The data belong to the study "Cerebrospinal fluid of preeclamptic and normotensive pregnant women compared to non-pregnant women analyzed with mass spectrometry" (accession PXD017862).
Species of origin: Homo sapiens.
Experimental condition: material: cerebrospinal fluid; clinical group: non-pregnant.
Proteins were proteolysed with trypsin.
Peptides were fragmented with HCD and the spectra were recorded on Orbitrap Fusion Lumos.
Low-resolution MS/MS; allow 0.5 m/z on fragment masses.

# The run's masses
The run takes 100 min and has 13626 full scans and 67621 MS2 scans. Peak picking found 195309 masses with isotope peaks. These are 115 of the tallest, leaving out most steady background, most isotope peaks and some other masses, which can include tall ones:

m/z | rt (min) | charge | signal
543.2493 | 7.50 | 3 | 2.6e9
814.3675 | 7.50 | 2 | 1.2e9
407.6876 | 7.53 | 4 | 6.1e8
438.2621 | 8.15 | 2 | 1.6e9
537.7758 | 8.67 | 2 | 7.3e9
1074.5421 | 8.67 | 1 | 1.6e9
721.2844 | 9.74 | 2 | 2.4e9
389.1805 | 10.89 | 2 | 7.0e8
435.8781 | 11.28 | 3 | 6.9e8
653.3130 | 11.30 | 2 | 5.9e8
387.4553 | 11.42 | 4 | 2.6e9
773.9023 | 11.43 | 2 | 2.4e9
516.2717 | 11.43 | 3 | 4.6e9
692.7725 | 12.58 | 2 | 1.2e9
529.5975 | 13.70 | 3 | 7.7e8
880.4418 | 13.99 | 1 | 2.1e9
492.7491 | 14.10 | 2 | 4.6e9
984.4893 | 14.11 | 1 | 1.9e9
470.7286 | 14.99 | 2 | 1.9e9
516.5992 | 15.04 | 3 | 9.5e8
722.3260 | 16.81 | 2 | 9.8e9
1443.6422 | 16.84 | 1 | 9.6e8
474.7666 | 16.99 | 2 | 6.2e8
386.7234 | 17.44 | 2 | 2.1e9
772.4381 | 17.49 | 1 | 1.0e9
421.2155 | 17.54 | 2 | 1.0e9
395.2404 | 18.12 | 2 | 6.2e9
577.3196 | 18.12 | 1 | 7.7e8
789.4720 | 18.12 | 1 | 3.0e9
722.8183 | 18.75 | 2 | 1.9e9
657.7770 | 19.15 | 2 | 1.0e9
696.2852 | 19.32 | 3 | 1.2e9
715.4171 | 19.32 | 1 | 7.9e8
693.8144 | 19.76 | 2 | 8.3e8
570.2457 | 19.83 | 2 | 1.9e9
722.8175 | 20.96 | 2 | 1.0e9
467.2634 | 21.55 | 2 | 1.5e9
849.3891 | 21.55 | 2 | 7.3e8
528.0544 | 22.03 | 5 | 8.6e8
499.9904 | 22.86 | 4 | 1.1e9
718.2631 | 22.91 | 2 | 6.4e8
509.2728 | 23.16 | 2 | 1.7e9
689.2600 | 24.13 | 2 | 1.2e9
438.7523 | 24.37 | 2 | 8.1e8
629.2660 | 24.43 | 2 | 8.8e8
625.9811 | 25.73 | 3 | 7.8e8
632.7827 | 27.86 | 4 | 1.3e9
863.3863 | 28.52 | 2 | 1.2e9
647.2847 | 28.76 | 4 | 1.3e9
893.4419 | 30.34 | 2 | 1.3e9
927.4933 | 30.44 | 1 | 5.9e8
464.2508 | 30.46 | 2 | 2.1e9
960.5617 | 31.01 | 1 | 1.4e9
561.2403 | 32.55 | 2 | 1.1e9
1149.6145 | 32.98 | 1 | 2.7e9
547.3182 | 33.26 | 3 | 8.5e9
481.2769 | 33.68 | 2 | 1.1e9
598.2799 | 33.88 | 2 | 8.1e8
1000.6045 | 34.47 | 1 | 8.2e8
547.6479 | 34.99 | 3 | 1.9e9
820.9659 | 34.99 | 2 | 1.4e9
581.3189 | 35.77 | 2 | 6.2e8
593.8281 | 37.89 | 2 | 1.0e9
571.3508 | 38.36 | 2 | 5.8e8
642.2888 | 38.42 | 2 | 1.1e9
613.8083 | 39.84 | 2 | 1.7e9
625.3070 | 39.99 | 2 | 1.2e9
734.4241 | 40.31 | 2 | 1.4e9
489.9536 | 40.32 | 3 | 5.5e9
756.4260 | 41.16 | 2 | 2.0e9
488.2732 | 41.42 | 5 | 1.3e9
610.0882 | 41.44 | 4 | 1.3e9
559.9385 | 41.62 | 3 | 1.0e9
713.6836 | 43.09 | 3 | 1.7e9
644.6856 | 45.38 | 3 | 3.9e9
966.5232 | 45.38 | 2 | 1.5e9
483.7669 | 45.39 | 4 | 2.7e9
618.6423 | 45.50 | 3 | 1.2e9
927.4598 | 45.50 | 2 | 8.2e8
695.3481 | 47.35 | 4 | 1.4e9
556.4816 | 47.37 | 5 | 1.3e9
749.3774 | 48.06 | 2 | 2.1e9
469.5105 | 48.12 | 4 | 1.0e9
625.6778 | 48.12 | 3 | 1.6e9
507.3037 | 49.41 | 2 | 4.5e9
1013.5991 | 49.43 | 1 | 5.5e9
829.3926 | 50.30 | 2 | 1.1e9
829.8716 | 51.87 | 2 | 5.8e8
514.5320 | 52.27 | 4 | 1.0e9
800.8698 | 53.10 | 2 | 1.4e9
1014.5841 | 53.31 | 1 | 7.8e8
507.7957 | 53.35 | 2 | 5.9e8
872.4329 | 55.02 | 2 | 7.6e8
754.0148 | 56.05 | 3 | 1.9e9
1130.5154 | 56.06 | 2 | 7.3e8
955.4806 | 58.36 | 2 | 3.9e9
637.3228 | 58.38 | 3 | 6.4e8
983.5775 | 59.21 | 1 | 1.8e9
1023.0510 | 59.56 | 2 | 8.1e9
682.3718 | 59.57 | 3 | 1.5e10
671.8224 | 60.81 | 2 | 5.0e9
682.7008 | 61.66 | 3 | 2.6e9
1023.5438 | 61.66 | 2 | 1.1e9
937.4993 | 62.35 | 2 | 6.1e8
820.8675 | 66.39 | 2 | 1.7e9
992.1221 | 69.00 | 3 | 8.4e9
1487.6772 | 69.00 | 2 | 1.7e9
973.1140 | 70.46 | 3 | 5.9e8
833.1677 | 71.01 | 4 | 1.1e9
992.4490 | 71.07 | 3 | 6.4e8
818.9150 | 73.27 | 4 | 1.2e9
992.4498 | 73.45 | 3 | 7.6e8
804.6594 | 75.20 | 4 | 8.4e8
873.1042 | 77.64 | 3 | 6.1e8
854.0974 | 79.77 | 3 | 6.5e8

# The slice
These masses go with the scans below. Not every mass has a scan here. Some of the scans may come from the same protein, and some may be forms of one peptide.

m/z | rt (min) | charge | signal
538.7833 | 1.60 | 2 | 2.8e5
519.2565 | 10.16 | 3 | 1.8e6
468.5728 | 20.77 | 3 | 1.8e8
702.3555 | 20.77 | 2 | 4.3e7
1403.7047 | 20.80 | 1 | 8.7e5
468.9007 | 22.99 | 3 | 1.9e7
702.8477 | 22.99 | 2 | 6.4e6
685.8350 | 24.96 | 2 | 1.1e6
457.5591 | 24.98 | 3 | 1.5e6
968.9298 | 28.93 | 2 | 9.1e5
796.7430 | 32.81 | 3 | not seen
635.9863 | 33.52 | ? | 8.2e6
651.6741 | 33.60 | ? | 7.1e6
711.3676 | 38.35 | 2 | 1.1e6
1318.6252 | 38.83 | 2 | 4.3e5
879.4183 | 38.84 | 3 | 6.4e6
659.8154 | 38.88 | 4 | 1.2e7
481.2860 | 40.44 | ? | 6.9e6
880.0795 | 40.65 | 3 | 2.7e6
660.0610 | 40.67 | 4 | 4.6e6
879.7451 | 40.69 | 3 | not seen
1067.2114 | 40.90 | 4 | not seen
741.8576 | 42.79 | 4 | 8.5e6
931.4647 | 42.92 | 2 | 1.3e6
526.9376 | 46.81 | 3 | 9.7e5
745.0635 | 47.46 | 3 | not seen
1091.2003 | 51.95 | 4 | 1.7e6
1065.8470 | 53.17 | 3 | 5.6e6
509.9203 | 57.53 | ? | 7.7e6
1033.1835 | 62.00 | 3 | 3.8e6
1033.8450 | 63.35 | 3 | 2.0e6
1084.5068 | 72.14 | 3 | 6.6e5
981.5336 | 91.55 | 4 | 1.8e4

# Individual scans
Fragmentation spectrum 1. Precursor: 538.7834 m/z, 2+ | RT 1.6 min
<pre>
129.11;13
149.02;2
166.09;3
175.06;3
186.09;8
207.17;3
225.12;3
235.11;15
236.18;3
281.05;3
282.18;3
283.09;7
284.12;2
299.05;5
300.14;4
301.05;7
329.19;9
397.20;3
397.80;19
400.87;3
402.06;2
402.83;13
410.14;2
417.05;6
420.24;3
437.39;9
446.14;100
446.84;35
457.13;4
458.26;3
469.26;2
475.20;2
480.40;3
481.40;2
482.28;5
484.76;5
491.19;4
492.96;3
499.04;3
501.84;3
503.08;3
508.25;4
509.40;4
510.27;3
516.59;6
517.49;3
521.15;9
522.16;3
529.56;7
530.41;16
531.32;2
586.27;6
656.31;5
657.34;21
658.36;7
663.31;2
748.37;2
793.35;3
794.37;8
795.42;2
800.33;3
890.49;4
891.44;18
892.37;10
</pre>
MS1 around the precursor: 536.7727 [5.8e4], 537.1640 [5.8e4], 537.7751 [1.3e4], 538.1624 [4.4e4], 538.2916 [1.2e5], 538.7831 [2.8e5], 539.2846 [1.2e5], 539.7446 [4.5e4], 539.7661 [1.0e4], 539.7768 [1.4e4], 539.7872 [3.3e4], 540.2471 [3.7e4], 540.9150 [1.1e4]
Putative peptide: GKPHAQQ(deam)PGR
How sure: 0.60
Alternatives: GKPHAQ(deam)QPGR (prob. 0.35)
The site of the modification is ambiguous.
Source protein: Metabotropic glycine receptor (GPR158, Q5T848)
Peak annotations, assuming the first: 175.06 is y1 | 186.09 is b2 | 283.09 is b3 | 329.19 is y3 | 397.80 is y7(2+) | 420.24 is b4 | 446.14 is y8(2+) | 458.26 is y4 | 491.19 is b5 | 586.27 is y5 | 657.34 is y6 | 658.36 is y6 isotope | 748.37 is b7 | 794.37 is y7 | 795.42 is y7 isotope | 891.44 is y8 | 892.37 is y8 isotope

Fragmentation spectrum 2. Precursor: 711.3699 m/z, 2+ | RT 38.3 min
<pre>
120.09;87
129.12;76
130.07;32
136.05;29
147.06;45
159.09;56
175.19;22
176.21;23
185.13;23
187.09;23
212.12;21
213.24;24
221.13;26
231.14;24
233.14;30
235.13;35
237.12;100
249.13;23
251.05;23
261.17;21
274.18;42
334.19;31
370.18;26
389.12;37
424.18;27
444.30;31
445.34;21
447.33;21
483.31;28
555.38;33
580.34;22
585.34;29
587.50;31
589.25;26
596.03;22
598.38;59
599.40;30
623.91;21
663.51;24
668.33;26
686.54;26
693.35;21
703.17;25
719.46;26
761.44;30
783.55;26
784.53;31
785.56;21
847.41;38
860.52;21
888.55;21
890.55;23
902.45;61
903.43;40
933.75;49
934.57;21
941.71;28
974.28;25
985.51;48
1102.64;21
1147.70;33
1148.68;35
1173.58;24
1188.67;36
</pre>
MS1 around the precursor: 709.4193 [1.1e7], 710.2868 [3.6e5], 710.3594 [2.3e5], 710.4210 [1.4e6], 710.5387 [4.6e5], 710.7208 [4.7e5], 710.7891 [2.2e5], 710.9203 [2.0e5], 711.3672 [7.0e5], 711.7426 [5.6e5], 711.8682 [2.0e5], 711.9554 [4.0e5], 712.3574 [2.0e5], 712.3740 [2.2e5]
Putative peptide: FTASISETPVDVR
How sure: 0.99
Source protein: Amyloid beta precursor like protein 2 (APLP2, Q06481)
Peak annotations: 175.19 is y1 | 221.13 is a2 | 231.14 is b2-18 | 249.13 is b2 | 274.18 is y2 | 389.12 is y3 | 585.34 is y5 | 587.50 is y11(2+) | 589.25 is b6-18 | 668.33 is y6-18 | 686.54 is y6 | 703.17 is precursor-17(2+) | 902.45 is y8 | 903.43 is y8 isotope | 1102.64 is y10 | 1148.68 is b11 | 1173.58 is y11

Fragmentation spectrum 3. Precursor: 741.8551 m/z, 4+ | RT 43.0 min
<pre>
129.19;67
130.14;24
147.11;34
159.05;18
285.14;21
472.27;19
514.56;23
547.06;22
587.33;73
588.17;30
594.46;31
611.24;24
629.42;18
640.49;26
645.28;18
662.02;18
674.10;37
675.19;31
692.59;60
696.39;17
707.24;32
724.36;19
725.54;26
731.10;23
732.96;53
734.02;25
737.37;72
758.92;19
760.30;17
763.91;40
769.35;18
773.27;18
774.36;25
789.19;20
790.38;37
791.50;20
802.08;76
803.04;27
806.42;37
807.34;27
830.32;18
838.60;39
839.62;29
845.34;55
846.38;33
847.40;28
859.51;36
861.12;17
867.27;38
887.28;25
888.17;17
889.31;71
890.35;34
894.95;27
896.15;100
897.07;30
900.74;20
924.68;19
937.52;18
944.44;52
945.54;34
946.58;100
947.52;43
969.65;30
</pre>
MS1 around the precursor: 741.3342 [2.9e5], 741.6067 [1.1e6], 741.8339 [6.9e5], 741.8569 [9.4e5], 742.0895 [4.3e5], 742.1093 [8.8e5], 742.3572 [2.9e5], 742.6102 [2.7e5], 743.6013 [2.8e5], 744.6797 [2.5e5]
Putative peptide: WERPFEVKDTEEEDFHVDQ(deam)VTTVK
How sure: 0.60
Alternatives: WERPFEVKDTEEEDFHVDQVTTVK selected as M+1 (prob. 0.25)
Source protein: Alpha-1-antitrypsin (SERPINA1, P01009)
Peak annotations, assuming the first: 147.11 is y1 | 159.05 is Imm-W | 285.14 is b4(2+) | 472.27 is b3 | 547.06 is y5 | 594.46 is b9(2+) | 645.28 is y11(2+) or b10(2+) | 692.59 is b16(3+) | 725.54 is b17(3+) | 737.37 is precursor-18(4+) | 763.91 is b18(3+) | 838.60 is b13(2+) | 845.34 is b6 | 846.38 is b6 isotope | 889.31 is y15(2+) | 896.15 is b14(2+) | 944.44 is b7 | 945.54 is b7 isotope | 969.65 is b15(2+)

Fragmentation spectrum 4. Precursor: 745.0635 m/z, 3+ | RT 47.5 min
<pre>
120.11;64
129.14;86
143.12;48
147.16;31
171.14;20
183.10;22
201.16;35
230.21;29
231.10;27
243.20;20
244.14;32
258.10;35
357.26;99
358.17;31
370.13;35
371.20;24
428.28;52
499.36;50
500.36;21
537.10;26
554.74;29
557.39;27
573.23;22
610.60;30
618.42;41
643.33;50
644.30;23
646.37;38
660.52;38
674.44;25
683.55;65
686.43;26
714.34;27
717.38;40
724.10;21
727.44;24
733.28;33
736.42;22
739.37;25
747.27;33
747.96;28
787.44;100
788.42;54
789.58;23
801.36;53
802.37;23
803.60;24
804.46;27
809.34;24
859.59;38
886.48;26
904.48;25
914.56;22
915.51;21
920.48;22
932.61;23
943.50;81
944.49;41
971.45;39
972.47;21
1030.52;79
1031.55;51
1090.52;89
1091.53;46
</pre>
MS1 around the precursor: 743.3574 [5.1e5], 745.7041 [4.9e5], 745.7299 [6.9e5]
Putative peptide: GITKVFSNGADLSGVTEEAPLK
How sure: 0.99
Source protein: Alpha-1-antitrypsin (SERPINA1, P01009)
Peak annotations: 120.11 is Imm-F | 129.14 is y1-18 | 143.12 is a2 | 147.16 is y1 | 171.14 is b2 | 243.20 is y2-17 | 244.14 is a3 | 357.26 is y3 | 358.17 is y3 isotope | 428.28 is y4 | 499.36 is b5 | 500.36 is b5 isotope | 557.39 is y5 | 646.37 is b6 | 674.44 is b14(2+) | 686.43 is y6 | 724.10 is b15(2+) | 733.28 is b7 | 739.37 is precursor-18(3+) | 787.44 is y7 | 788.42 is y7 isotope | 886.48 is y8 | 904.48 is b9 | 943.50 is y9 | 944.49 is y9 isotope | 1030.52 is y10 | 1031.55 is y10 isotope | 1090.52 is b11 | 1091.53 is b11 isotope

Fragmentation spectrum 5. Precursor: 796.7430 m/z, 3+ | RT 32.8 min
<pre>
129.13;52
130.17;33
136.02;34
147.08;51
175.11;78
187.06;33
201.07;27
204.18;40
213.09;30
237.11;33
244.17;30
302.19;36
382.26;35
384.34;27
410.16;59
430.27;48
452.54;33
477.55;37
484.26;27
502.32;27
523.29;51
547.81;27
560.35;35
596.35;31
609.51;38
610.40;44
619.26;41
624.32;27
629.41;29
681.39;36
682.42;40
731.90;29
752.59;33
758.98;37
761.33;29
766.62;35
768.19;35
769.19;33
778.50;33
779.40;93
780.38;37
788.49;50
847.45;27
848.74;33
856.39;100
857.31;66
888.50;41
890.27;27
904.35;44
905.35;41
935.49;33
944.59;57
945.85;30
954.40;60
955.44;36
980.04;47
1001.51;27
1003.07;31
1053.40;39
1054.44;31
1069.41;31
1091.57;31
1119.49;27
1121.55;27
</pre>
Putative peptide: N(deam)ILDRQDPPSVVVTSHQAPGEK
How sure: 0.65
Alternatives: NILDRQ(deam)DPPSVVVTSHQAPGEK (prob. 0.25)
The site of the modification is ambiguous.
Source protein: Zinc-alpha-2-glycoprotein (AZGP1, P25311)
Peak annotations, assuming the first: 129.13 is y1-18 | 147.08 is y1 | 201.07 is a2 | 430.27 is y4 | 484.26 is y5-17 | 619.26 is b11(2+) | 629.41 is y6 | 856.39 is b7 | 857.31 is b7 isotope | 888.50 is y17(2+) | 944.59 is b17(2+) | 954.40 is y9 | 955.44 is y9 isotope | 980.04 is b18(2+) | 1053.40 is y10 | 1054.44 is y10 isotope | 1119.49 is b10-18 | 1121.55 is b21(2+)

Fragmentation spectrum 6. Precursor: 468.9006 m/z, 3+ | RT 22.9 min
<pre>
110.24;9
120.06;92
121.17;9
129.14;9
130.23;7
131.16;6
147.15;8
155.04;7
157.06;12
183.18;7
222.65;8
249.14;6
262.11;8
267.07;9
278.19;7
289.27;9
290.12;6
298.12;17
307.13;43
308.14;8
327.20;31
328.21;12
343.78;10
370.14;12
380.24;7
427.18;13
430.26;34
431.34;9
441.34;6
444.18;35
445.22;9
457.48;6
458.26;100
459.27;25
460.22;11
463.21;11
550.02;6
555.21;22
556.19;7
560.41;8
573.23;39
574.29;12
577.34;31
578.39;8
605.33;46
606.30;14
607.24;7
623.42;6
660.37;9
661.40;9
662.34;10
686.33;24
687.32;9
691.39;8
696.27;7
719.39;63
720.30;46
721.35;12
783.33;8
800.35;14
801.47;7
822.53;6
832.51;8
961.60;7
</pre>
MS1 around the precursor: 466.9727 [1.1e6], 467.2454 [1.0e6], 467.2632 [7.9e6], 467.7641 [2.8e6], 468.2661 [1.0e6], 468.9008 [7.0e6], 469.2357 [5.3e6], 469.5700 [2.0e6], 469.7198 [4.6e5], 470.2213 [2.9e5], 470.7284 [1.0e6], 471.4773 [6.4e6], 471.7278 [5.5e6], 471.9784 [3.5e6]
Putative peptide: RLGMFNIQ(deam)HC(cam)K
How sure: 0.99
Source protein: Alpha-1-antitrypsin (SERPINA1, P01009)
Peak annotations: 120.06 is Imm-F | 129.14 is a1 or y1-18 | 147.15 is y1 | 222.65 is y3(2+) | 307.13 is y2 | 327.20 is b3 | 343.78 is y5(2+) | 427.18 is y3-17 | 430.26 is a4 | 444.18 is y3 | 445.22 is y3 isotope | 458.26 is b4 | 459.27 is b4 isotope | 463.21 is precursor-18(3+) | 550.02 is b9(2+) | 555.21 is y4-18 | 573.23 is y4 | 574.29 is y4 isotope | 605.33 is b5 | 606.30 is b5 isotope | 686.33 is y5 | 687.32 is y5 isotope | 719.39 is b6 | 783.33 is y6-17 | 800.35 is y6 | 801.47 is y6 isotope | 832.51 is b7 | 961.60 is b8

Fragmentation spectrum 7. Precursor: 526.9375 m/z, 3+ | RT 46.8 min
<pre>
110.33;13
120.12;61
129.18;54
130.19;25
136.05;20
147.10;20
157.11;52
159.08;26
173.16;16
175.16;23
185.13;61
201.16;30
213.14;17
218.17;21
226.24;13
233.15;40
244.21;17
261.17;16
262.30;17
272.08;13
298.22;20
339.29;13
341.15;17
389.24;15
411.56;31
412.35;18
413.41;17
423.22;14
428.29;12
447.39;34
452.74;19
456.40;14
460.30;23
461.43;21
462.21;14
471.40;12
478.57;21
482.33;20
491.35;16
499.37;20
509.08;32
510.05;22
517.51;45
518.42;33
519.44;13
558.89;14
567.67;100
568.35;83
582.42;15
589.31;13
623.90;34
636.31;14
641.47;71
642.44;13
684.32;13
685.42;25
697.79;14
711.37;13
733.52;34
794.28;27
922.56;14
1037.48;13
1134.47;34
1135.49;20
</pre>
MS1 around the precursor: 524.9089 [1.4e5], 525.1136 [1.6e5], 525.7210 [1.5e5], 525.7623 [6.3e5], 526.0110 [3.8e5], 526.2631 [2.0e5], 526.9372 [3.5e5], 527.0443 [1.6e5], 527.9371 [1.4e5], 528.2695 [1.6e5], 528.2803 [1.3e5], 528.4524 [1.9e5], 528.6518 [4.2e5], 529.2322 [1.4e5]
Putative peptide: LALFPDKSAWCEAK
How sure: 0.99
Source protein: Neuroblastoma suppressor of tumorigenicity 1 (NBL1, P41271)
Peak annotations: 120.12 is Imm-F | 129.18 is y1-18 | 147.10 is y1 | 157.11 is a2 | 159.08 is Imm-W | 185.13 is b2 | 218.17 is y2 | 298.22 is b3 | 558.89 is y10-18(2+) | 567.67 is y10(2+) | 636.31 is y5 | 641.47 is y11(2+) | 697.79 is y12(2+) | 733.52 is y13(2+) | 794.28 is y7 | 922.56 is y8 | 1037.48 is y9 | 1134.47 is y10 | 1135.49 is y10 isotope

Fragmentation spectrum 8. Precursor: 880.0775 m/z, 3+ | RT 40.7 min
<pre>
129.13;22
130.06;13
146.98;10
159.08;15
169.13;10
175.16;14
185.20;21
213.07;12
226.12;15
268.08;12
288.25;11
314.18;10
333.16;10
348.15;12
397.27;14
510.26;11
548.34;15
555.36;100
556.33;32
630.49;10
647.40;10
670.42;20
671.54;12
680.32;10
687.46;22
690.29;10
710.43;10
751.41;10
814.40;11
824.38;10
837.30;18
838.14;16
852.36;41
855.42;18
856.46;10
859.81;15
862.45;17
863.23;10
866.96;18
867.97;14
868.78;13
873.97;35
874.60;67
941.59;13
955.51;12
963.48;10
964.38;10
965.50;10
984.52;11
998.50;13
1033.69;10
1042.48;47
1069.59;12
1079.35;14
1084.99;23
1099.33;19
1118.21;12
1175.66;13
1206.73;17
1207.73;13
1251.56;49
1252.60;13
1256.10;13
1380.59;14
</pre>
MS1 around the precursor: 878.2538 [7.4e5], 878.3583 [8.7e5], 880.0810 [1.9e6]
Putative peptide: KPSQLSSFSWDN(deam)C(cam)DEGKDPAVIR selected as M+1
How sure: 0.45
Alternatives: KPSQ(deam)LSSFSWDN(deam)C(cam)DEGKDPAVIR (prob. 0.35)
The 1 Da shift has two readings: isotope or deamidation.
Source protein: Ganglioside GM2 activator (GM2A, P17900), if the peptide is right
Peak annotations, assuming the first: 159.08 is Imm-W | 175.16 is y1 | 226.12 is b2 | 288.25 is y2 | 555.36 is y5 | 556.33 is y5 isotope | 630.49 is y11(2+) | 670.42 is y6 | 690.29 is b12(2+) | 710.43 is b7-18 | 855.42 is y8 | 856.46 is y8 isotope | 873.97 is precursor-18(3+) | 955.51 is y16(2+) | 984.52 is y9 or b17(2+) | 1042.48 is y18(2+) | 1099.33 is y19(2+) or y10 | 1175.66 is b21(2+) | 1206.73 is y21(2+)

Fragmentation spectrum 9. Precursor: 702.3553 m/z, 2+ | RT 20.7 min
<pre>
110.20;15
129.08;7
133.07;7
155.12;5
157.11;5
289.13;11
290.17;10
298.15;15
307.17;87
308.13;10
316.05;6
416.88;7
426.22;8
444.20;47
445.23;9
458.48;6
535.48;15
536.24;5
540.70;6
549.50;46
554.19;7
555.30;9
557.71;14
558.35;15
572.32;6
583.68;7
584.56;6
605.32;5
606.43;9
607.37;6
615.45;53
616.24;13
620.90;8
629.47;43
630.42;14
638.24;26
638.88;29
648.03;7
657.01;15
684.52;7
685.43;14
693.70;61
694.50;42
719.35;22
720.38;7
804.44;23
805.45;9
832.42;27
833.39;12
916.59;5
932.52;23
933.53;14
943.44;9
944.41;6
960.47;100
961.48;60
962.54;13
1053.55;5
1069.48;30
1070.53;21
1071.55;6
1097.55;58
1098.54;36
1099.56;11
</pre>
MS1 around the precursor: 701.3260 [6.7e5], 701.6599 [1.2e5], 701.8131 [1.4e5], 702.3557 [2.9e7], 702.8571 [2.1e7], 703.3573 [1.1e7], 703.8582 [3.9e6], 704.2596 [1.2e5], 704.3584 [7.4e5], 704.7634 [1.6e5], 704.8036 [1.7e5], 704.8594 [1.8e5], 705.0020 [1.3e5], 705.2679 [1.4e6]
Compared with scan 6, this peptide measures about 0.98 Da lighter. The peaks in common include that scan's b5, b6, b7, y2 and y3.
Putative peptide: RLGMFNIQHC(cam)K
How sure: 0.99
Source protein: Alpha-1-antitrypsin (SERPINA1, P01009)
Peak annotations: 110.20 is Imm-H | 289.13 is y2-18 | 307.17 is y2 | 416.88 is b7(2+) | 426.22 is y3-18 | 444.20 is y3 | 445.23 is y3 isotope | 549.50 is b9(2+) | 554.19 is y4-18 | 555.30 is y4-17 | 572.32 is y4 | 605.32 is b5 | 629.47 is b10(2+) | 685.43 is y5 | 693.70 is precursor-18(2+) | 719.35 is b6 | 720.38 is b6 isotope | 804.44 is a7 | 832.42 is b7 | 833.39 is b7 isotope | 932.52 is a8 | 943.44 is b8-17 | 944.41 is b8-17 isotope | 960.47 is b8 | 961.48 is b8 isotope | 1097.55 is b9 | 1098.54 is b9 isotope

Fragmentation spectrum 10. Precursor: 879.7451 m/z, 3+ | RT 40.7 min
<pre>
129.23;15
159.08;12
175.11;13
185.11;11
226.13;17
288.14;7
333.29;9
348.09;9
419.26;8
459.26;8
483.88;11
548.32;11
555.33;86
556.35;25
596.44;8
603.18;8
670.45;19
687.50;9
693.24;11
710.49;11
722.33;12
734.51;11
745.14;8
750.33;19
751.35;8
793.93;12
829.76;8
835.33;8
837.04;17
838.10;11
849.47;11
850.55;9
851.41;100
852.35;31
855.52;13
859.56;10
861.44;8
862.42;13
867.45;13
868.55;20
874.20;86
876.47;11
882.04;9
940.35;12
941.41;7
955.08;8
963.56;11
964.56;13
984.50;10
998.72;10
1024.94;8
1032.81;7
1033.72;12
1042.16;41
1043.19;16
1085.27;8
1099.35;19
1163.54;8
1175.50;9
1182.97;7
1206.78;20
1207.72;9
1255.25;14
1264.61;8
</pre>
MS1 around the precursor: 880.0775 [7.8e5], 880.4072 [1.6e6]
Putative peptide: KPSQ(deam)LSSFSWDNC(cam)DEGKDPAVIR
How sure: 0.85
Source protein: Ganglioside GM2 activator (GM2A, P17900)
Peak annotations: 159.08 is Imm-W | 175.11 is y1 | 226.13 is b2 | 288.14 is y2 | 419.26 is y8-18(2+) | 555.33 is y5 or b5 | 670.45 is y6 | 687.50 is y12(2+) | 855.52 is y8 | 876.47 is b8 | 955.08 is y16(2+) | 963.56 is b9 | 984.50 is y9 | 998.72 is y17(2+) | 1042.16 is y18(2+) or b18(2+) | 1175.50 is b21(2+) | 1206.78 is y21(2+) | 1255.25 is y22(2+) | 1264.61 is b11

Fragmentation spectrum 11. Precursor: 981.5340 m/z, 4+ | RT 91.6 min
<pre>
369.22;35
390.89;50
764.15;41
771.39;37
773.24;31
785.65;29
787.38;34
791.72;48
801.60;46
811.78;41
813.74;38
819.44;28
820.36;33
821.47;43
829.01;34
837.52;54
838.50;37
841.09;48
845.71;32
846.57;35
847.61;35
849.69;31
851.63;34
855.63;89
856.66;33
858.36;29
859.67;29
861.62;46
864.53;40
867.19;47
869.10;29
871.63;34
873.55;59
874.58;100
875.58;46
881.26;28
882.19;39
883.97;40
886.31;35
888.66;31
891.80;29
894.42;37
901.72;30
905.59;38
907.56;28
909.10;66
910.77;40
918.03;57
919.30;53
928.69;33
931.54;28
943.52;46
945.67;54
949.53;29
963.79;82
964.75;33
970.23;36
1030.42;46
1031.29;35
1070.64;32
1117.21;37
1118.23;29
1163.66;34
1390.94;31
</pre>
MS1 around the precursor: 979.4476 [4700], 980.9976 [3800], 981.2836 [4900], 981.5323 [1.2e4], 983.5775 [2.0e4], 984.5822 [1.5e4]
Putative peptide: LSITGTYDLKSVLGQLGITKVFSNGADLSGVTEEAPLK selected as M+1
How sure: 0.75
Alternatives: LSITGTYDLKSVLGQLGITKVFSN(deam)GADLSGVTEEAPLK (prob. 0.05)
The 1 Da shift has two readings: isotope or deamidation.
Source protein: Alpha-1-antitrypsin (SERPINA1, P01009), if the peptide is right
Peak annotations, assuming the first: 787.38 is y7 | 819.44 is y24-18(3+) | 845.71 is b16(2+) | 886.31 is y8 | 943.52 is y9 | 1030.42 is y10 | 1031.29 is y10 isotope | 1117.21 is y22(2+)

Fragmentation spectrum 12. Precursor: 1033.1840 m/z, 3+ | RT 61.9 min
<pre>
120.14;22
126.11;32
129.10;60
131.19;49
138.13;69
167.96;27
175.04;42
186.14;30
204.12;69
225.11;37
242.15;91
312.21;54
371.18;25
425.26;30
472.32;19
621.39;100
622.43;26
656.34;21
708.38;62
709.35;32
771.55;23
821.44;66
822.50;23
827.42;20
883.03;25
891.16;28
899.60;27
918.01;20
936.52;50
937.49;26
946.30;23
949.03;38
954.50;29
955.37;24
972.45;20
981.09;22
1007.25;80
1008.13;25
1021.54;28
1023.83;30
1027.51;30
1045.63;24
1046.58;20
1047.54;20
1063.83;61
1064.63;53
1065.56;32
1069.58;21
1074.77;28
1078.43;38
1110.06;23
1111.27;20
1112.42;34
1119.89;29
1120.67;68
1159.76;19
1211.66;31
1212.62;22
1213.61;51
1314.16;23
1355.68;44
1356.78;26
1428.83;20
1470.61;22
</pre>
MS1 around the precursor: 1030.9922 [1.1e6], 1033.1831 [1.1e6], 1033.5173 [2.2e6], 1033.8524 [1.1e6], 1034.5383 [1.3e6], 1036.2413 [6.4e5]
Putative peptide: LQETSNWLLSQQQADGSFQDLSPVIHR
How sure: 0.99
Source protein: Complement C4-B (C4B, P0C0L5)
Peak annotations: 120.14 is Imm-F | 175.04 is y1 | 225.11 is b2-17 | 242.15 is b2 | 312.21 is y2 | 371.18 is b3 | 425.26 is y3 | 472.32 is b4 | 621.39 is y5 | 622.43 is y5 isotope | 656.34 is b6-17 | 708.38 is y6 | 709.35 is y6 isotope | 771.55 is y14(2+) | 821.44 is y7 | 822.50 is y7 isotope | 899.60 is y16(2+) | 936.52 is y8 | 937.49 is y8 isotope | 954.50 is b8-18 or y17-18(2+) | 972.45 is b8 | 1007.25 is y18(2+) | 1027.51 is precursor-18(3+) | 1047.54 is y9-17 | 1063.83 is y19(2+) | 1064.63 is y9 | 1065.56 is y9 isotope | 1119.89 is y20(2+) | 1211.66 is y10 | 1212.62 is y10 isotope | 1213.61 is y21(2+) | 1355.68 is y12 | 1356.78 is y12 isotope | 1428.83 is y25(2+) or b12 | 1470.61 is y13

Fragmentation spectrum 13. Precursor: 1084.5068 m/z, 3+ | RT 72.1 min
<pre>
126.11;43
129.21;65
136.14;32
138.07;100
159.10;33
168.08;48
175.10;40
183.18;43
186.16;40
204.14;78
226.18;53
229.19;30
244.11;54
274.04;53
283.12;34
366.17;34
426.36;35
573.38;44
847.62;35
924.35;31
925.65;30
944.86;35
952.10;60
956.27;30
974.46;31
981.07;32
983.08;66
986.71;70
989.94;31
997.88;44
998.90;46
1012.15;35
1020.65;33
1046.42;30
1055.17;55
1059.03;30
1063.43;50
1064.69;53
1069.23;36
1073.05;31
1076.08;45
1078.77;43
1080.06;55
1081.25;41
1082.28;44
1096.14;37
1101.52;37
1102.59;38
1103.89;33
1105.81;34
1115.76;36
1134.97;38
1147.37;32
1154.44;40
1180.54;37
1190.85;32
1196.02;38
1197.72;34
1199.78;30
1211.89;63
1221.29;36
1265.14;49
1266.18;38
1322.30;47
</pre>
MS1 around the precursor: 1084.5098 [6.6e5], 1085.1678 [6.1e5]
Putative peptide: GVSVGPILSSSASDIFC(cam)DNEN(deam)GPNFLFHNR
How sure: 0.65
Alternatives: GVSVGPILSSSASDIFC(cam)DNENGPN(deam)FLFHNR (prob. 0.10); GVSVGPILSSSASDIFC(cam)DN(deam)ENGPNFLFHNR (prob. 0.10)
The site of the modification is ambiguous.
Source protein: Cartilage acidic protein 1 (CRTAC1, Q9NQ79)
Peak annotations, assuming the first: 129.21 is a2 | 175.10 is y1 | 244.11 is b3 | 426.36 is y3 | 573.38 is y4 | 997.88 is y16(2+) | 1076.08 is b21(2+) | 1078.77 is precursor-18(3+) | 1101.52 is y9 | 1134.97 is y19(2+) | 1265.14 is y22(2+)

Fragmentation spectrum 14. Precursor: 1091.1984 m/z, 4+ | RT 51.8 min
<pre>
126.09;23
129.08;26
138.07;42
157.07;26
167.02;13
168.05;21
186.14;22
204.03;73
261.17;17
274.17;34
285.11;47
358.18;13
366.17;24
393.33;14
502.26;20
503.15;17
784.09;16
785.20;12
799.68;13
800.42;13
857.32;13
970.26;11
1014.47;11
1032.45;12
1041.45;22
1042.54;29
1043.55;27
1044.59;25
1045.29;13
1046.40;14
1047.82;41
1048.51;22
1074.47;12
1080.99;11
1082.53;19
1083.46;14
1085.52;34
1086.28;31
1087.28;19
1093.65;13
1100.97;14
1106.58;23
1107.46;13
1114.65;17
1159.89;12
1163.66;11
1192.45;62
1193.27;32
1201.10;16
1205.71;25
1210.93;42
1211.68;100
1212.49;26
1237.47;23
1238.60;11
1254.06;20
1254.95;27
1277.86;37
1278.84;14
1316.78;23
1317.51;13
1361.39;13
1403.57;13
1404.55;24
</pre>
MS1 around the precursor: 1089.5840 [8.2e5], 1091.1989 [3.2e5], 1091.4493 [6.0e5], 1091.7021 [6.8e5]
Putative peptide: GVQMDAEGPC(cam)GERPC(cam)EN(deam)GGIC(cam)FLLDGHPTC(cam)DC(cam)STTGYGGK selected as M+1
How sure: 0.70
Source protein: Neurexin-3 (NRXN3, Q9Y4C0), if the peptide is right
Peak annotations: 129.08 is a2 or y1-18 | 157.07 is b2 | 186.14 is y2-18 | 204.03 is y2 | 261.17 is y3 | 285.11 is b3 | 1045.29 is b10 or y10 | 1114.65 is y20-18(2+) | 1210.93 is y33(3+) | 1211.68 is b22(2+) | 1237.47 is y23(2+) | 1254.06 is y34(3+) | 1277.86 is y35(3+) | 1403.57 is y13

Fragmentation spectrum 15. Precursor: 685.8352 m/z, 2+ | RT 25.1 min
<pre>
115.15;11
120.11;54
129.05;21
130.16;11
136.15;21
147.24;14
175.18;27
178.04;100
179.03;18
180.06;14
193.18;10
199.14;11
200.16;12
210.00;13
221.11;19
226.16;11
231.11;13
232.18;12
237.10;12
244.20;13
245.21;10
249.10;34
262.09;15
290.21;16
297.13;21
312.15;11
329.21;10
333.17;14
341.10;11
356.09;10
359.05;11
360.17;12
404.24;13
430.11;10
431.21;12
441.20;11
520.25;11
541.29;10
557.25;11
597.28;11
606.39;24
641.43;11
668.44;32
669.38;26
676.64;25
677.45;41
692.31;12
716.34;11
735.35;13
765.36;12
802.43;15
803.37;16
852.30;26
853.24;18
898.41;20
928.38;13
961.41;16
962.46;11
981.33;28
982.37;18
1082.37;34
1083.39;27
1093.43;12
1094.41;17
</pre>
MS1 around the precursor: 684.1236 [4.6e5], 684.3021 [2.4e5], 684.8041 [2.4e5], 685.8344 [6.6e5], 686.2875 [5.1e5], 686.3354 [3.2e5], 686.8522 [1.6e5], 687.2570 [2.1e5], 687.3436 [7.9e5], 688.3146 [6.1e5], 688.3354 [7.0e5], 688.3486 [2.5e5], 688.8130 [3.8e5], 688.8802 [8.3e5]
Putative peptide: VCNRYEFLNGR
How sure: 0.99
Source protein: Plasminogen (PLG, P00747)
Peak annotations: 120.11 is Imm-F | 136.15 is Imm-Y | 175.18 is y1 or a2 | 329.21 is y3-17 | 606.39 is y5 | 735.35 is y6 | 765.36 is b6 | 898.41 is y7

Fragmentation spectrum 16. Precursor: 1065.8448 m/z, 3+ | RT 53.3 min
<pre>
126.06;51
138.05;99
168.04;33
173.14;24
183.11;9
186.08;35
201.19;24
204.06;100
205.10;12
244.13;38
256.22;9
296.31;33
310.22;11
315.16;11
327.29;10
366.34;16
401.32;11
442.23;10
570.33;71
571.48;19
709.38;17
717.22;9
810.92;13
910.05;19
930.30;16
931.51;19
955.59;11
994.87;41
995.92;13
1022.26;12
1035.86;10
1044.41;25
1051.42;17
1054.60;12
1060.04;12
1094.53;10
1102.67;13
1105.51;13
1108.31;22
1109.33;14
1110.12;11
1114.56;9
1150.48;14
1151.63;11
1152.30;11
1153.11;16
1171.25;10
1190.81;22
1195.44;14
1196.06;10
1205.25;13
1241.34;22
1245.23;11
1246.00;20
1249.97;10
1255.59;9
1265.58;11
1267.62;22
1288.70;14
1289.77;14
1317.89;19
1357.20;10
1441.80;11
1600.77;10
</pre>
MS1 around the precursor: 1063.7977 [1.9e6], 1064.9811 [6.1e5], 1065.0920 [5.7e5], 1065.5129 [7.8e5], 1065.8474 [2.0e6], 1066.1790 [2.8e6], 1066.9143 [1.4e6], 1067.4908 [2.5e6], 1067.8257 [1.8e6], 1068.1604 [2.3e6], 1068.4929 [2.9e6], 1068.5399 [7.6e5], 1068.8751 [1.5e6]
Putative peptide: VTISC(cam)TGSSSNIGAGYDVHWYQQLPGTAPK selected as M+1
How sure: 0.40
Alternatives: VTISC(cam)TGSSSN(deam)IGAGYDVHWYQQLPGTAPK (prob. 0.25); VTISC(cam)TGSSSNIGAGYDVHWYQ(deam)QLPGTAPK (prob. 0.05)
Source protein: Immunoglobulin lambda variable 1-40 (IGLV1-40, P01703), if the peptide is right
Peak annotations, assuming the first: 173.14 is a2 | 183.11 is b2-18 | 201.19 is b2 | 244.13 is y2 | 296.31 is b3-18 | 315.16 is y3 | 401.32 is b4 | 570.33 is y6 | 571.48 is y6 isotope | 930.30 is y16(2+) | 994.87 is y18(2+) | 1051.42 is y19(2+) | 1094.53 is b11 | 1102.67 is y10 | 1108.31 is y20(2+) | 1195.44 is y22(2+) | 1288.70 is y11 | 1289.77 is y11 isotope | 1317.89 is y25(2+)

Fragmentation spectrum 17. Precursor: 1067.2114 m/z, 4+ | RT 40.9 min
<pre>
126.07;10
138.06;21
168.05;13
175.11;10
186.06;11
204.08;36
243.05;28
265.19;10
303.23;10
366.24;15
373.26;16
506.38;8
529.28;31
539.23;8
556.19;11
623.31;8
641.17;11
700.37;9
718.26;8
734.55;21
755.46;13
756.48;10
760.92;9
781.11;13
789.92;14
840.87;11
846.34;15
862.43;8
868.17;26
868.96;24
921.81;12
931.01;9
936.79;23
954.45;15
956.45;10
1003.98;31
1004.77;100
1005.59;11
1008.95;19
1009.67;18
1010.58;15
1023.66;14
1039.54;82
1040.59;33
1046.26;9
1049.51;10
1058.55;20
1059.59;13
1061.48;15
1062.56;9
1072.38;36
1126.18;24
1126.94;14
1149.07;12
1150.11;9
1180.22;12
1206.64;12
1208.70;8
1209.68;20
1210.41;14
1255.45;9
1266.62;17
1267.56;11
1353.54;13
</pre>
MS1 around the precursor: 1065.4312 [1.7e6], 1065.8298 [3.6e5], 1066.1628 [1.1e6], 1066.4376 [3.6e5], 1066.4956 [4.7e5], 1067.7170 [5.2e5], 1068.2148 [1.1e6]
Putative peptide: FSPATHPSEGLEENYC(cam)RNPDN(deam)DPQGPWC(cam)YTTDPEKR
How sure: 0.25
Alternatives: FSPATHPSEGLEEN(deam)YC(cam)RNPDNDPQGPWC(cam)YTTDPEKR (prob. 0.20); FSPATHPSEGLEENYC(cam)RN(deam)PDNDPQGPWC(cam)YTTDPEKR (prob. 0.20); FSPATHPSEGLEENYC(cam)RNPDNDPQ(deam)GPWC(cam)YTTDPEKR (prob. 0.15)
The site of the modification is ambiguous.
Source protein: Plasminogen (PLG, P00747), if the peptide is right
Peak annotations, assuming the first: 175.11 is y1 | 265.19 is y4(2+) | 303.23 is y2 | 373.26 is y6(2+) | 506.38 is b10(2+) | 529.28 is y4 | 623.31 is b6-18 | 641.17 is b6 | 755.46 is y12(2+) | 846.34 is y7 | 868.17 is y14(2+) | 954.45 is b9 | 1009.67 is y8 | 1266.62 is b22(2+)

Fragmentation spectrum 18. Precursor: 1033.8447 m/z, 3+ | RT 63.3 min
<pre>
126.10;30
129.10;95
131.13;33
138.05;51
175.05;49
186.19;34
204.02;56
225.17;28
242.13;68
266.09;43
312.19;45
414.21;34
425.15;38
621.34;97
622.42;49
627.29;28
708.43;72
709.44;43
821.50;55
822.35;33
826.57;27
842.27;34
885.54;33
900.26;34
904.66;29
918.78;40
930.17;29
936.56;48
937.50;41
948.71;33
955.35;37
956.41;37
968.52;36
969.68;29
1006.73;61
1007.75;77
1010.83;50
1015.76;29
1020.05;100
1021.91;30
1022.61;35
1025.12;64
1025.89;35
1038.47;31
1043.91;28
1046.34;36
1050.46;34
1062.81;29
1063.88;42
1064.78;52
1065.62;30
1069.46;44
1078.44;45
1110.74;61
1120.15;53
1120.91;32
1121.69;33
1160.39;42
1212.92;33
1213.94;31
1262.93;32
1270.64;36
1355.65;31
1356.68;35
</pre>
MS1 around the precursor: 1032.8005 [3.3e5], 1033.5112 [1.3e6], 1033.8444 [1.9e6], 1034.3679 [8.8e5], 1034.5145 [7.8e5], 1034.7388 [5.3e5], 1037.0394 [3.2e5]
Putative peptide: LQETSNWLLSQQ(deam)QADGSFQDLSPVIHR selected as M+1
How sure: 0.60
Alternatives: LQETSNWLLSQ(deam)QQADGSFQDLSPVIHR selected as M+1 (prob. 0.25)
Source protein: Complement C4-B (C4B, P0C0L5)
Peak annotations, assuming the first: 175.05 is y1 | 225.17 is b2-17 | 242.13 is b2 | 312.19 is y2 | 425.15 is y3 | 621.34 is y5 | 622.42 is y5 isotope | 708.43 is y6 | 709.44 is y6 isotope | 821.50 is y7 | 822.35 is y7 isotope | 826.57 is y15-18(2+) | 900.26 is y16(2+) | 936.56 is y8 | 1007.75 is y18(2+) | 1063.88 is y19(2+) | 1270.64 is y22(2+) | 1355.65 is y12

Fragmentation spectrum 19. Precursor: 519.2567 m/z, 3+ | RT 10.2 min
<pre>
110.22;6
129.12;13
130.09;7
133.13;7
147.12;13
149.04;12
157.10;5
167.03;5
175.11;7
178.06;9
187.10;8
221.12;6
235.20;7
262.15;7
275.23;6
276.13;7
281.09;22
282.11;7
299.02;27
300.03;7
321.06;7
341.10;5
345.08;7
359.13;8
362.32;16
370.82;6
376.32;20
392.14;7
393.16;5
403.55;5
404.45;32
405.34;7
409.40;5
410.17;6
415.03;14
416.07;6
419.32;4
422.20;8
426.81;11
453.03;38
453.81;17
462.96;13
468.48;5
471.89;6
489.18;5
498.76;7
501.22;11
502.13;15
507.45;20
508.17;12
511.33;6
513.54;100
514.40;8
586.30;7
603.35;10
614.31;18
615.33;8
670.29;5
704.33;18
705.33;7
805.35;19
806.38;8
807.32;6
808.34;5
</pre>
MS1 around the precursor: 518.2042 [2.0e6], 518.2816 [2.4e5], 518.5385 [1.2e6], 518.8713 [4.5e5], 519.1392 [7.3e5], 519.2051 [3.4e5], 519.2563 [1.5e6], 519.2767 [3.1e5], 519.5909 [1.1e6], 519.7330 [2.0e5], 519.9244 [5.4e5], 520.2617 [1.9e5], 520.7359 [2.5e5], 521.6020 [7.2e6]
Putative peptide: RAPWCHTTNSQVR
How sure: 0.99
Source protein: Plasminogen (PLG, P00747)
Peak annotations: 129.12 is a1 | 157.10 is y1-18 | 175.11 is y1 | 376.32 is b6(2+) | 426.81 is b7(2+) | 462.96 is y8-18(2+) | 471.89 is y8(2+) | 489.18 is y4 | 511.33 is b4 | 513.54 is precursor-18(3+) | 603.35 is y5 | 614.31 is b5 | 615.33 is b5 isotope | 704.33 is y6 | 705.33 is y6 isotope | 805.35 is y7 | 806.38 is y7 isotope

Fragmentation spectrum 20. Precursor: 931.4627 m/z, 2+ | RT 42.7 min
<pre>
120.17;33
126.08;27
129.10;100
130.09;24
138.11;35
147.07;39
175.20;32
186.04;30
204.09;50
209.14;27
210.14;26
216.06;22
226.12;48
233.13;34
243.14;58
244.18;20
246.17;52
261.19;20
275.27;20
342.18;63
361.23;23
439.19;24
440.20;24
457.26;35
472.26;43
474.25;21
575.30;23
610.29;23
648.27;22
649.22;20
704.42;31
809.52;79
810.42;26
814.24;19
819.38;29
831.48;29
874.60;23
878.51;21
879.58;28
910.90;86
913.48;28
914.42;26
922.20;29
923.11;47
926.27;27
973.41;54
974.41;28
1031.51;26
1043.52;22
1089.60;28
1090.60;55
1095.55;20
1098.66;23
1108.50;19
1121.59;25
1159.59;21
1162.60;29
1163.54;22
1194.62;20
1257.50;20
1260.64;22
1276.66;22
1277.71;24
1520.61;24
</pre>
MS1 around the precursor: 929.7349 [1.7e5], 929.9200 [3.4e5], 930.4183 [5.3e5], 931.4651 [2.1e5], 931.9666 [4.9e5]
Putative peptide: NKVDENMVIDETLDVK
How sure: 0.99
Source protein: Amyloid beta precursor like protein 2 (APLP2, Q06481)
Peak annotations: 129.10 is y1-18 | 147.07 is y1 | 226.12 is b2-17 | 243.14 is b2 | 246.17 is y2 | 342.18 is b3 | 361.23 is y3 | 439.19 is b4-18 | 457.26 is b4 | 474.25 is y4 | 575.30 is y5 | 704.42 is y6 | 814.24 is b7-17 | 819.38 is y7 | 831.48 is b7 | 874.60 is y15(2+) | 913.48 is b8-17 | 1031.51 is y9 | 1043.52 is b9 | 1162.60 is y10 | 1163.54 is y10 isotope | 1276.66 is y11 | 1520.61 is y13

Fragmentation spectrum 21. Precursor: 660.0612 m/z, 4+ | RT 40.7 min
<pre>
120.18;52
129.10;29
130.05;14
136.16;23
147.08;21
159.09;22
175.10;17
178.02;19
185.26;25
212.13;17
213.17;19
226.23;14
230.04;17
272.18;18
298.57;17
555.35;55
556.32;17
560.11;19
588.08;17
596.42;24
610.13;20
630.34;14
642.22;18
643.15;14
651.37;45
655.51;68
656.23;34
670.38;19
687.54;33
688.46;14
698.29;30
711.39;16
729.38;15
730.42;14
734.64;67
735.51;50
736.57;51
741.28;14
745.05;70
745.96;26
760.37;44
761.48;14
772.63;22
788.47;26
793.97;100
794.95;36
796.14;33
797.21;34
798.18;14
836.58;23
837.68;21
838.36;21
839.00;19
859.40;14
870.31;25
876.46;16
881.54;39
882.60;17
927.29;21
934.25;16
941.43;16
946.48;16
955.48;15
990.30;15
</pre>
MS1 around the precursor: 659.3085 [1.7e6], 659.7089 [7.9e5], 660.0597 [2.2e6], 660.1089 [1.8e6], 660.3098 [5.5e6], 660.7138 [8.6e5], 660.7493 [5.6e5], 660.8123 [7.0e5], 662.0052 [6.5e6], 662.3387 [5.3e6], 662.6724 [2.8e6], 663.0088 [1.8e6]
Same neutral mass as scan 10, at another charge and at about the same time. Shared peaks include that scan's b2, b8, y1, y6 and y12(2+).
Putative peptide: KPSQ(deam)LSSFSWDNC(cam)DEGKDPAVIR
How sure: 0.90
Source protein: Ganglioside GM2 activator (GM2A, P17900)
Peak annotations: 120.18 is Imm-F | 159.09 is Imm-W | 175.10 is y1 | 226.23 is b2 | 555.35 is y5 or b5 | 630.34 is y11(2+) | 642.22 is b6 | 655.51 is precursor-18(4+) | 670.38 is y6 | 687.54 is y12(2+) | 711.39 is b7-18 | 729.38 is b7 | 745.05 is y13(2+) | 838.36 is y14(2+) or y8-17 | 859.40 is b8-17 | 876.46 is b8 | 881.54 is y15(2+)

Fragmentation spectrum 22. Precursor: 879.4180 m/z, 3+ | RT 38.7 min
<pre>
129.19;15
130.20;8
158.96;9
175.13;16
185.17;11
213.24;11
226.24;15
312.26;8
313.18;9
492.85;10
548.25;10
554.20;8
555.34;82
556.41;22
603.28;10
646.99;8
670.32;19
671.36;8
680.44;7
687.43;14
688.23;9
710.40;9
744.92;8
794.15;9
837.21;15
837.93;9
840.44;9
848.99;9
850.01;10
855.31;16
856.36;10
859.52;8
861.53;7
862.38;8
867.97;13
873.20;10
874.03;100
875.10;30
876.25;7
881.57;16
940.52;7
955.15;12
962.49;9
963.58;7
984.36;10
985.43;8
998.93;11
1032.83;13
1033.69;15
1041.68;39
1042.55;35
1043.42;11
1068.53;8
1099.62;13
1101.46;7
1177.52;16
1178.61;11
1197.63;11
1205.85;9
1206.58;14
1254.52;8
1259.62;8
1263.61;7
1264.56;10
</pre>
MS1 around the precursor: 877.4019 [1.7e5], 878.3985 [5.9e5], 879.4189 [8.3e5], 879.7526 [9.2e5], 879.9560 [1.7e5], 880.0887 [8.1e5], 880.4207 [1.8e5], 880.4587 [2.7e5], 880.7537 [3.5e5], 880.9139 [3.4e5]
Compared with scan 10, the neutral mass is about 0.98 Da lighter. Recurring here: that scan's b2, y1, y6, y8, y12(2+), y16(2+) and y17(2+).
Putative peptide: KPSQLSSFSWDNC(cam)DEGKDPAVIR
How sure: 0.99
Source protein: Ganglioside GM2 activator (GM2A, P17900)
Peak annotations: 158.96 is Imm-W | 175.13 is y1 | 226.24 is b2 | 313.18 is b3 | 492.85 is y9(2+) | 554.20 is b5 | 555.34 is y5 | 556.41 is y5 isotope | 670.32 is y6 | 671.36 is y6 isotope | 680.44 is b12-18(2+) | 687.43 is y12(2+) | 710.40 is b7-18 | 744.92 is y13(2+) | 837.93 is y14(2+) | 855.31 is y8 | 856.36 is y8 isotope | 881.57 is y15(2+) | 955.15 is y16(2+) | 962.49 is b9 | 963.58 is b9 isotope | 984.36 is y9 or b17(2+) | 998.93 is y17(2+) | 1041.68 is b18(2+) | 1099.62 is y10 | 1254.52 is y22(2+) | 1259.62 is y11 | 1263.61 is b11

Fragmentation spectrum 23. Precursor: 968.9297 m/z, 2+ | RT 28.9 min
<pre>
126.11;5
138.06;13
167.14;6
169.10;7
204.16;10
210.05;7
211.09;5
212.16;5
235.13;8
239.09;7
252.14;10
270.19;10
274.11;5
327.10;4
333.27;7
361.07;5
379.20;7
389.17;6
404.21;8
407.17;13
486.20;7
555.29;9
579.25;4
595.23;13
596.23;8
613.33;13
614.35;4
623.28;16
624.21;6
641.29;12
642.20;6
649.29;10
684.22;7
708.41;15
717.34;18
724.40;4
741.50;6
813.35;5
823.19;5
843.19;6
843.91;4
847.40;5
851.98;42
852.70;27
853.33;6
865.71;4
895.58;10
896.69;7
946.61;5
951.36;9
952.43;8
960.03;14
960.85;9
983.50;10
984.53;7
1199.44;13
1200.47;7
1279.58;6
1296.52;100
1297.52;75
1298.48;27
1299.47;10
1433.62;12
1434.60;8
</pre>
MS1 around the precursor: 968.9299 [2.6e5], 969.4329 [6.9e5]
Putative peptide: FSPATHPSEGLEENYCR
How sure: 0.99
Source protein: Plasminogen (PLG, P00747)
Peak annotations: 235.13 is b2 | 486.20 is b5-18 | 555.29 is y4 | 613.33 is a6 | 623.28 is b6-18 | 624.21 is b6-18 isotope | 641.29 is b6 | 642.20 is b6 isotope | 684.22 is y5 | 708.41 is y12-18(2+) | 717.34 is y12(2+) | 813.35 is y6 | 851.98 is y15(2+) | 895.58 is y16(2+) | 960.03 is precursor-18(2+) | 983.50 is y8 | 984.53 is y8 isotope | 1199.44 is y10 | 1200.47 is y10 isotope | 1279.58 is y11-17 | 1296.52 is y11 | 1297.52 is y11 isotope | 1433.62 is y12 | 1434.60 is y12 isotope

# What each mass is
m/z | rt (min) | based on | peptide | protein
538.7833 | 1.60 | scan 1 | GKPHAQQ(deam)PGR (site uncertain) | GPR158
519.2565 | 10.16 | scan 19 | RAPWCHTTNSQVR | PLG
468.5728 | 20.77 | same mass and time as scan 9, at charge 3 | RLGMFNIQHC(cam)K | SERPINA1
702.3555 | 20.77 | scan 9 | RLGMFNIQHC(cam)K | SERPINA1
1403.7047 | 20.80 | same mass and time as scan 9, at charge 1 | RLGMFNIQHC(cam)K | SERPINA1
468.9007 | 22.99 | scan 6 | RLGMFNIQ(deam)HC(cam)K | SERPINA1
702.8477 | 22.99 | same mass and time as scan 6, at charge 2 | RLGMFNIQ(deam)HC(cam)K | SERPINA1
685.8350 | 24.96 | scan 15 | VCNRYEFLNGR | PLG
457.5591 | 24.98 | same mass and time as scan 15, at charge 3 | VCNRYEFLNGR | PLG
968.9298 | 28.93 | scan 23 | FSPATHPSEGLEENYCR | PLG
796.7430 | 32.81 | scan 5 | N(deam)ILDRQDPPSVVVTSHQAPGEK (site uncertain) | AZGP1
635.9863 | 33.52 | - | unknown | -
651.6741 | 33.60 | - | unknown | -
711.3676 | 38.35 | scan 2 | FTASISETPVDVR | APLP2
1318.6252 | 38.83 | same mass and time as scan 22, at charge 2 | KPSQLSSFSWDNC(cam)DEGKDPAVIR | GM2A
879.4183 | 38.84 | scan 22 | KPSQLSSFSWDNC(cam)DEGKDPAVIR | GM2A
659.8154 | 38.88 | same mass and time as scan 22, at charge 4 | KPSQLSSFSWDNC(cam)DEGKDPAVIR | GM2A
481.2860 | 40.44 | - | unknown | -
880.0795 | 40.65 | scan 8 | KPSQLSSFSWDN(deam)C(cam)DEGKDPAVIR selected as M+1 (only a guess) | GM2A, if the peptide is right
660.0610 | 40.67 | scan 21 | KPSQ(deam)LSSFSWDNC(cam)DEGKDPAVIR | GM2A
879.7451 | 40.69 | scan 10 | KPSQ(deam)LSSFSWDNC(cam)DEGKDPAVIR | GM2A
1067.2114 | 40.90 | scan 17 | FSPATHPSEGLEENYC(cam)RNPDN(deam)DPQGPWC(cam)YTTDPEKR (only a guess) | PLG, if the peptide is right
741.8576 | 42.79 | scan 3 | WERPFEVKDTEEEDFHVDQ(deam)VTTVK (modification uncertain) | SERPINA1
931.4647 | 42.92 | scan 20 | NKVDENMVIDETLDVK | APLP2
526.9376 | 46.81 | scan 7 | LALFPDKSAWCEAK | NBL1
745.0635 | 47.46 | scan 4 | GITKVFSNGADLSGVTEEAPLK | SERPINA1
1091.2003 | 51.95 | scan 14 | GVQMDAEGPC(cam)GERPC(cam)EN(deam)GGIC(cam)FLLDGHPTC(cam)DC(cam)STTGYGGK selected as M+1 (uncertain) | NRXN3, if the peptide is right
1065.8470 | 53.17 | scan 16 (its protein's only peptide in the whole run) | VTISC(cam)TGSSSNIGAGYDVHWYQQLPGTAPK selected as M+1 (only a guess) | IGLV1-40, if the peptide is right (rests on one peptide)
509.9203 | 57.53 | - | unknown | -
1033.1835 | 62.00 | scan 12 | LQETSNWLLSQQQADGSFQDLSPVIHR | C4B
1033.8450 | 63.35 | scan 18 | LQETSNWLLSQQ(deam)QADGSFQDLSPVIHR selected as M+1 (uncertain) | C4B
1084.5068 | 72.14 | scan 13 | GVSVGPILSSSASDIFC(cam)DNEN(deam)GPNFLFHNR (site uncertain) | CRTAC1
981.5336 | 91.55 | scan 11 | LSITGTYDLKSVLGQLGITKVFSNGADLSGVTEEAPLK selected as M+1 (uncertain) | SERPINA1, if the peptide is right

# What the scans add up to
- Scans 2 and 20: 2 peptides of Amyloid beta precursor like protein 2 (APLP2, Q06481). These scans cover residues 575-587 and 647-662 of its 763 residues.
- Scans 3, 4, 6 and 9: 3 peptides of Alpha-1-antitrypsin (SERPINA1, P01009). These scans cover residues 218-241, 247-257 and 331-352 of its 418 residues. Scan 11 may belong here too.
- Scans 15, 19 and 23: 3 peptides of Plasminogen (PLG, P00747). These scans cover residues 137-153, 331-343 and 728-738 of its 810 residues. Scan 17 may belong here too.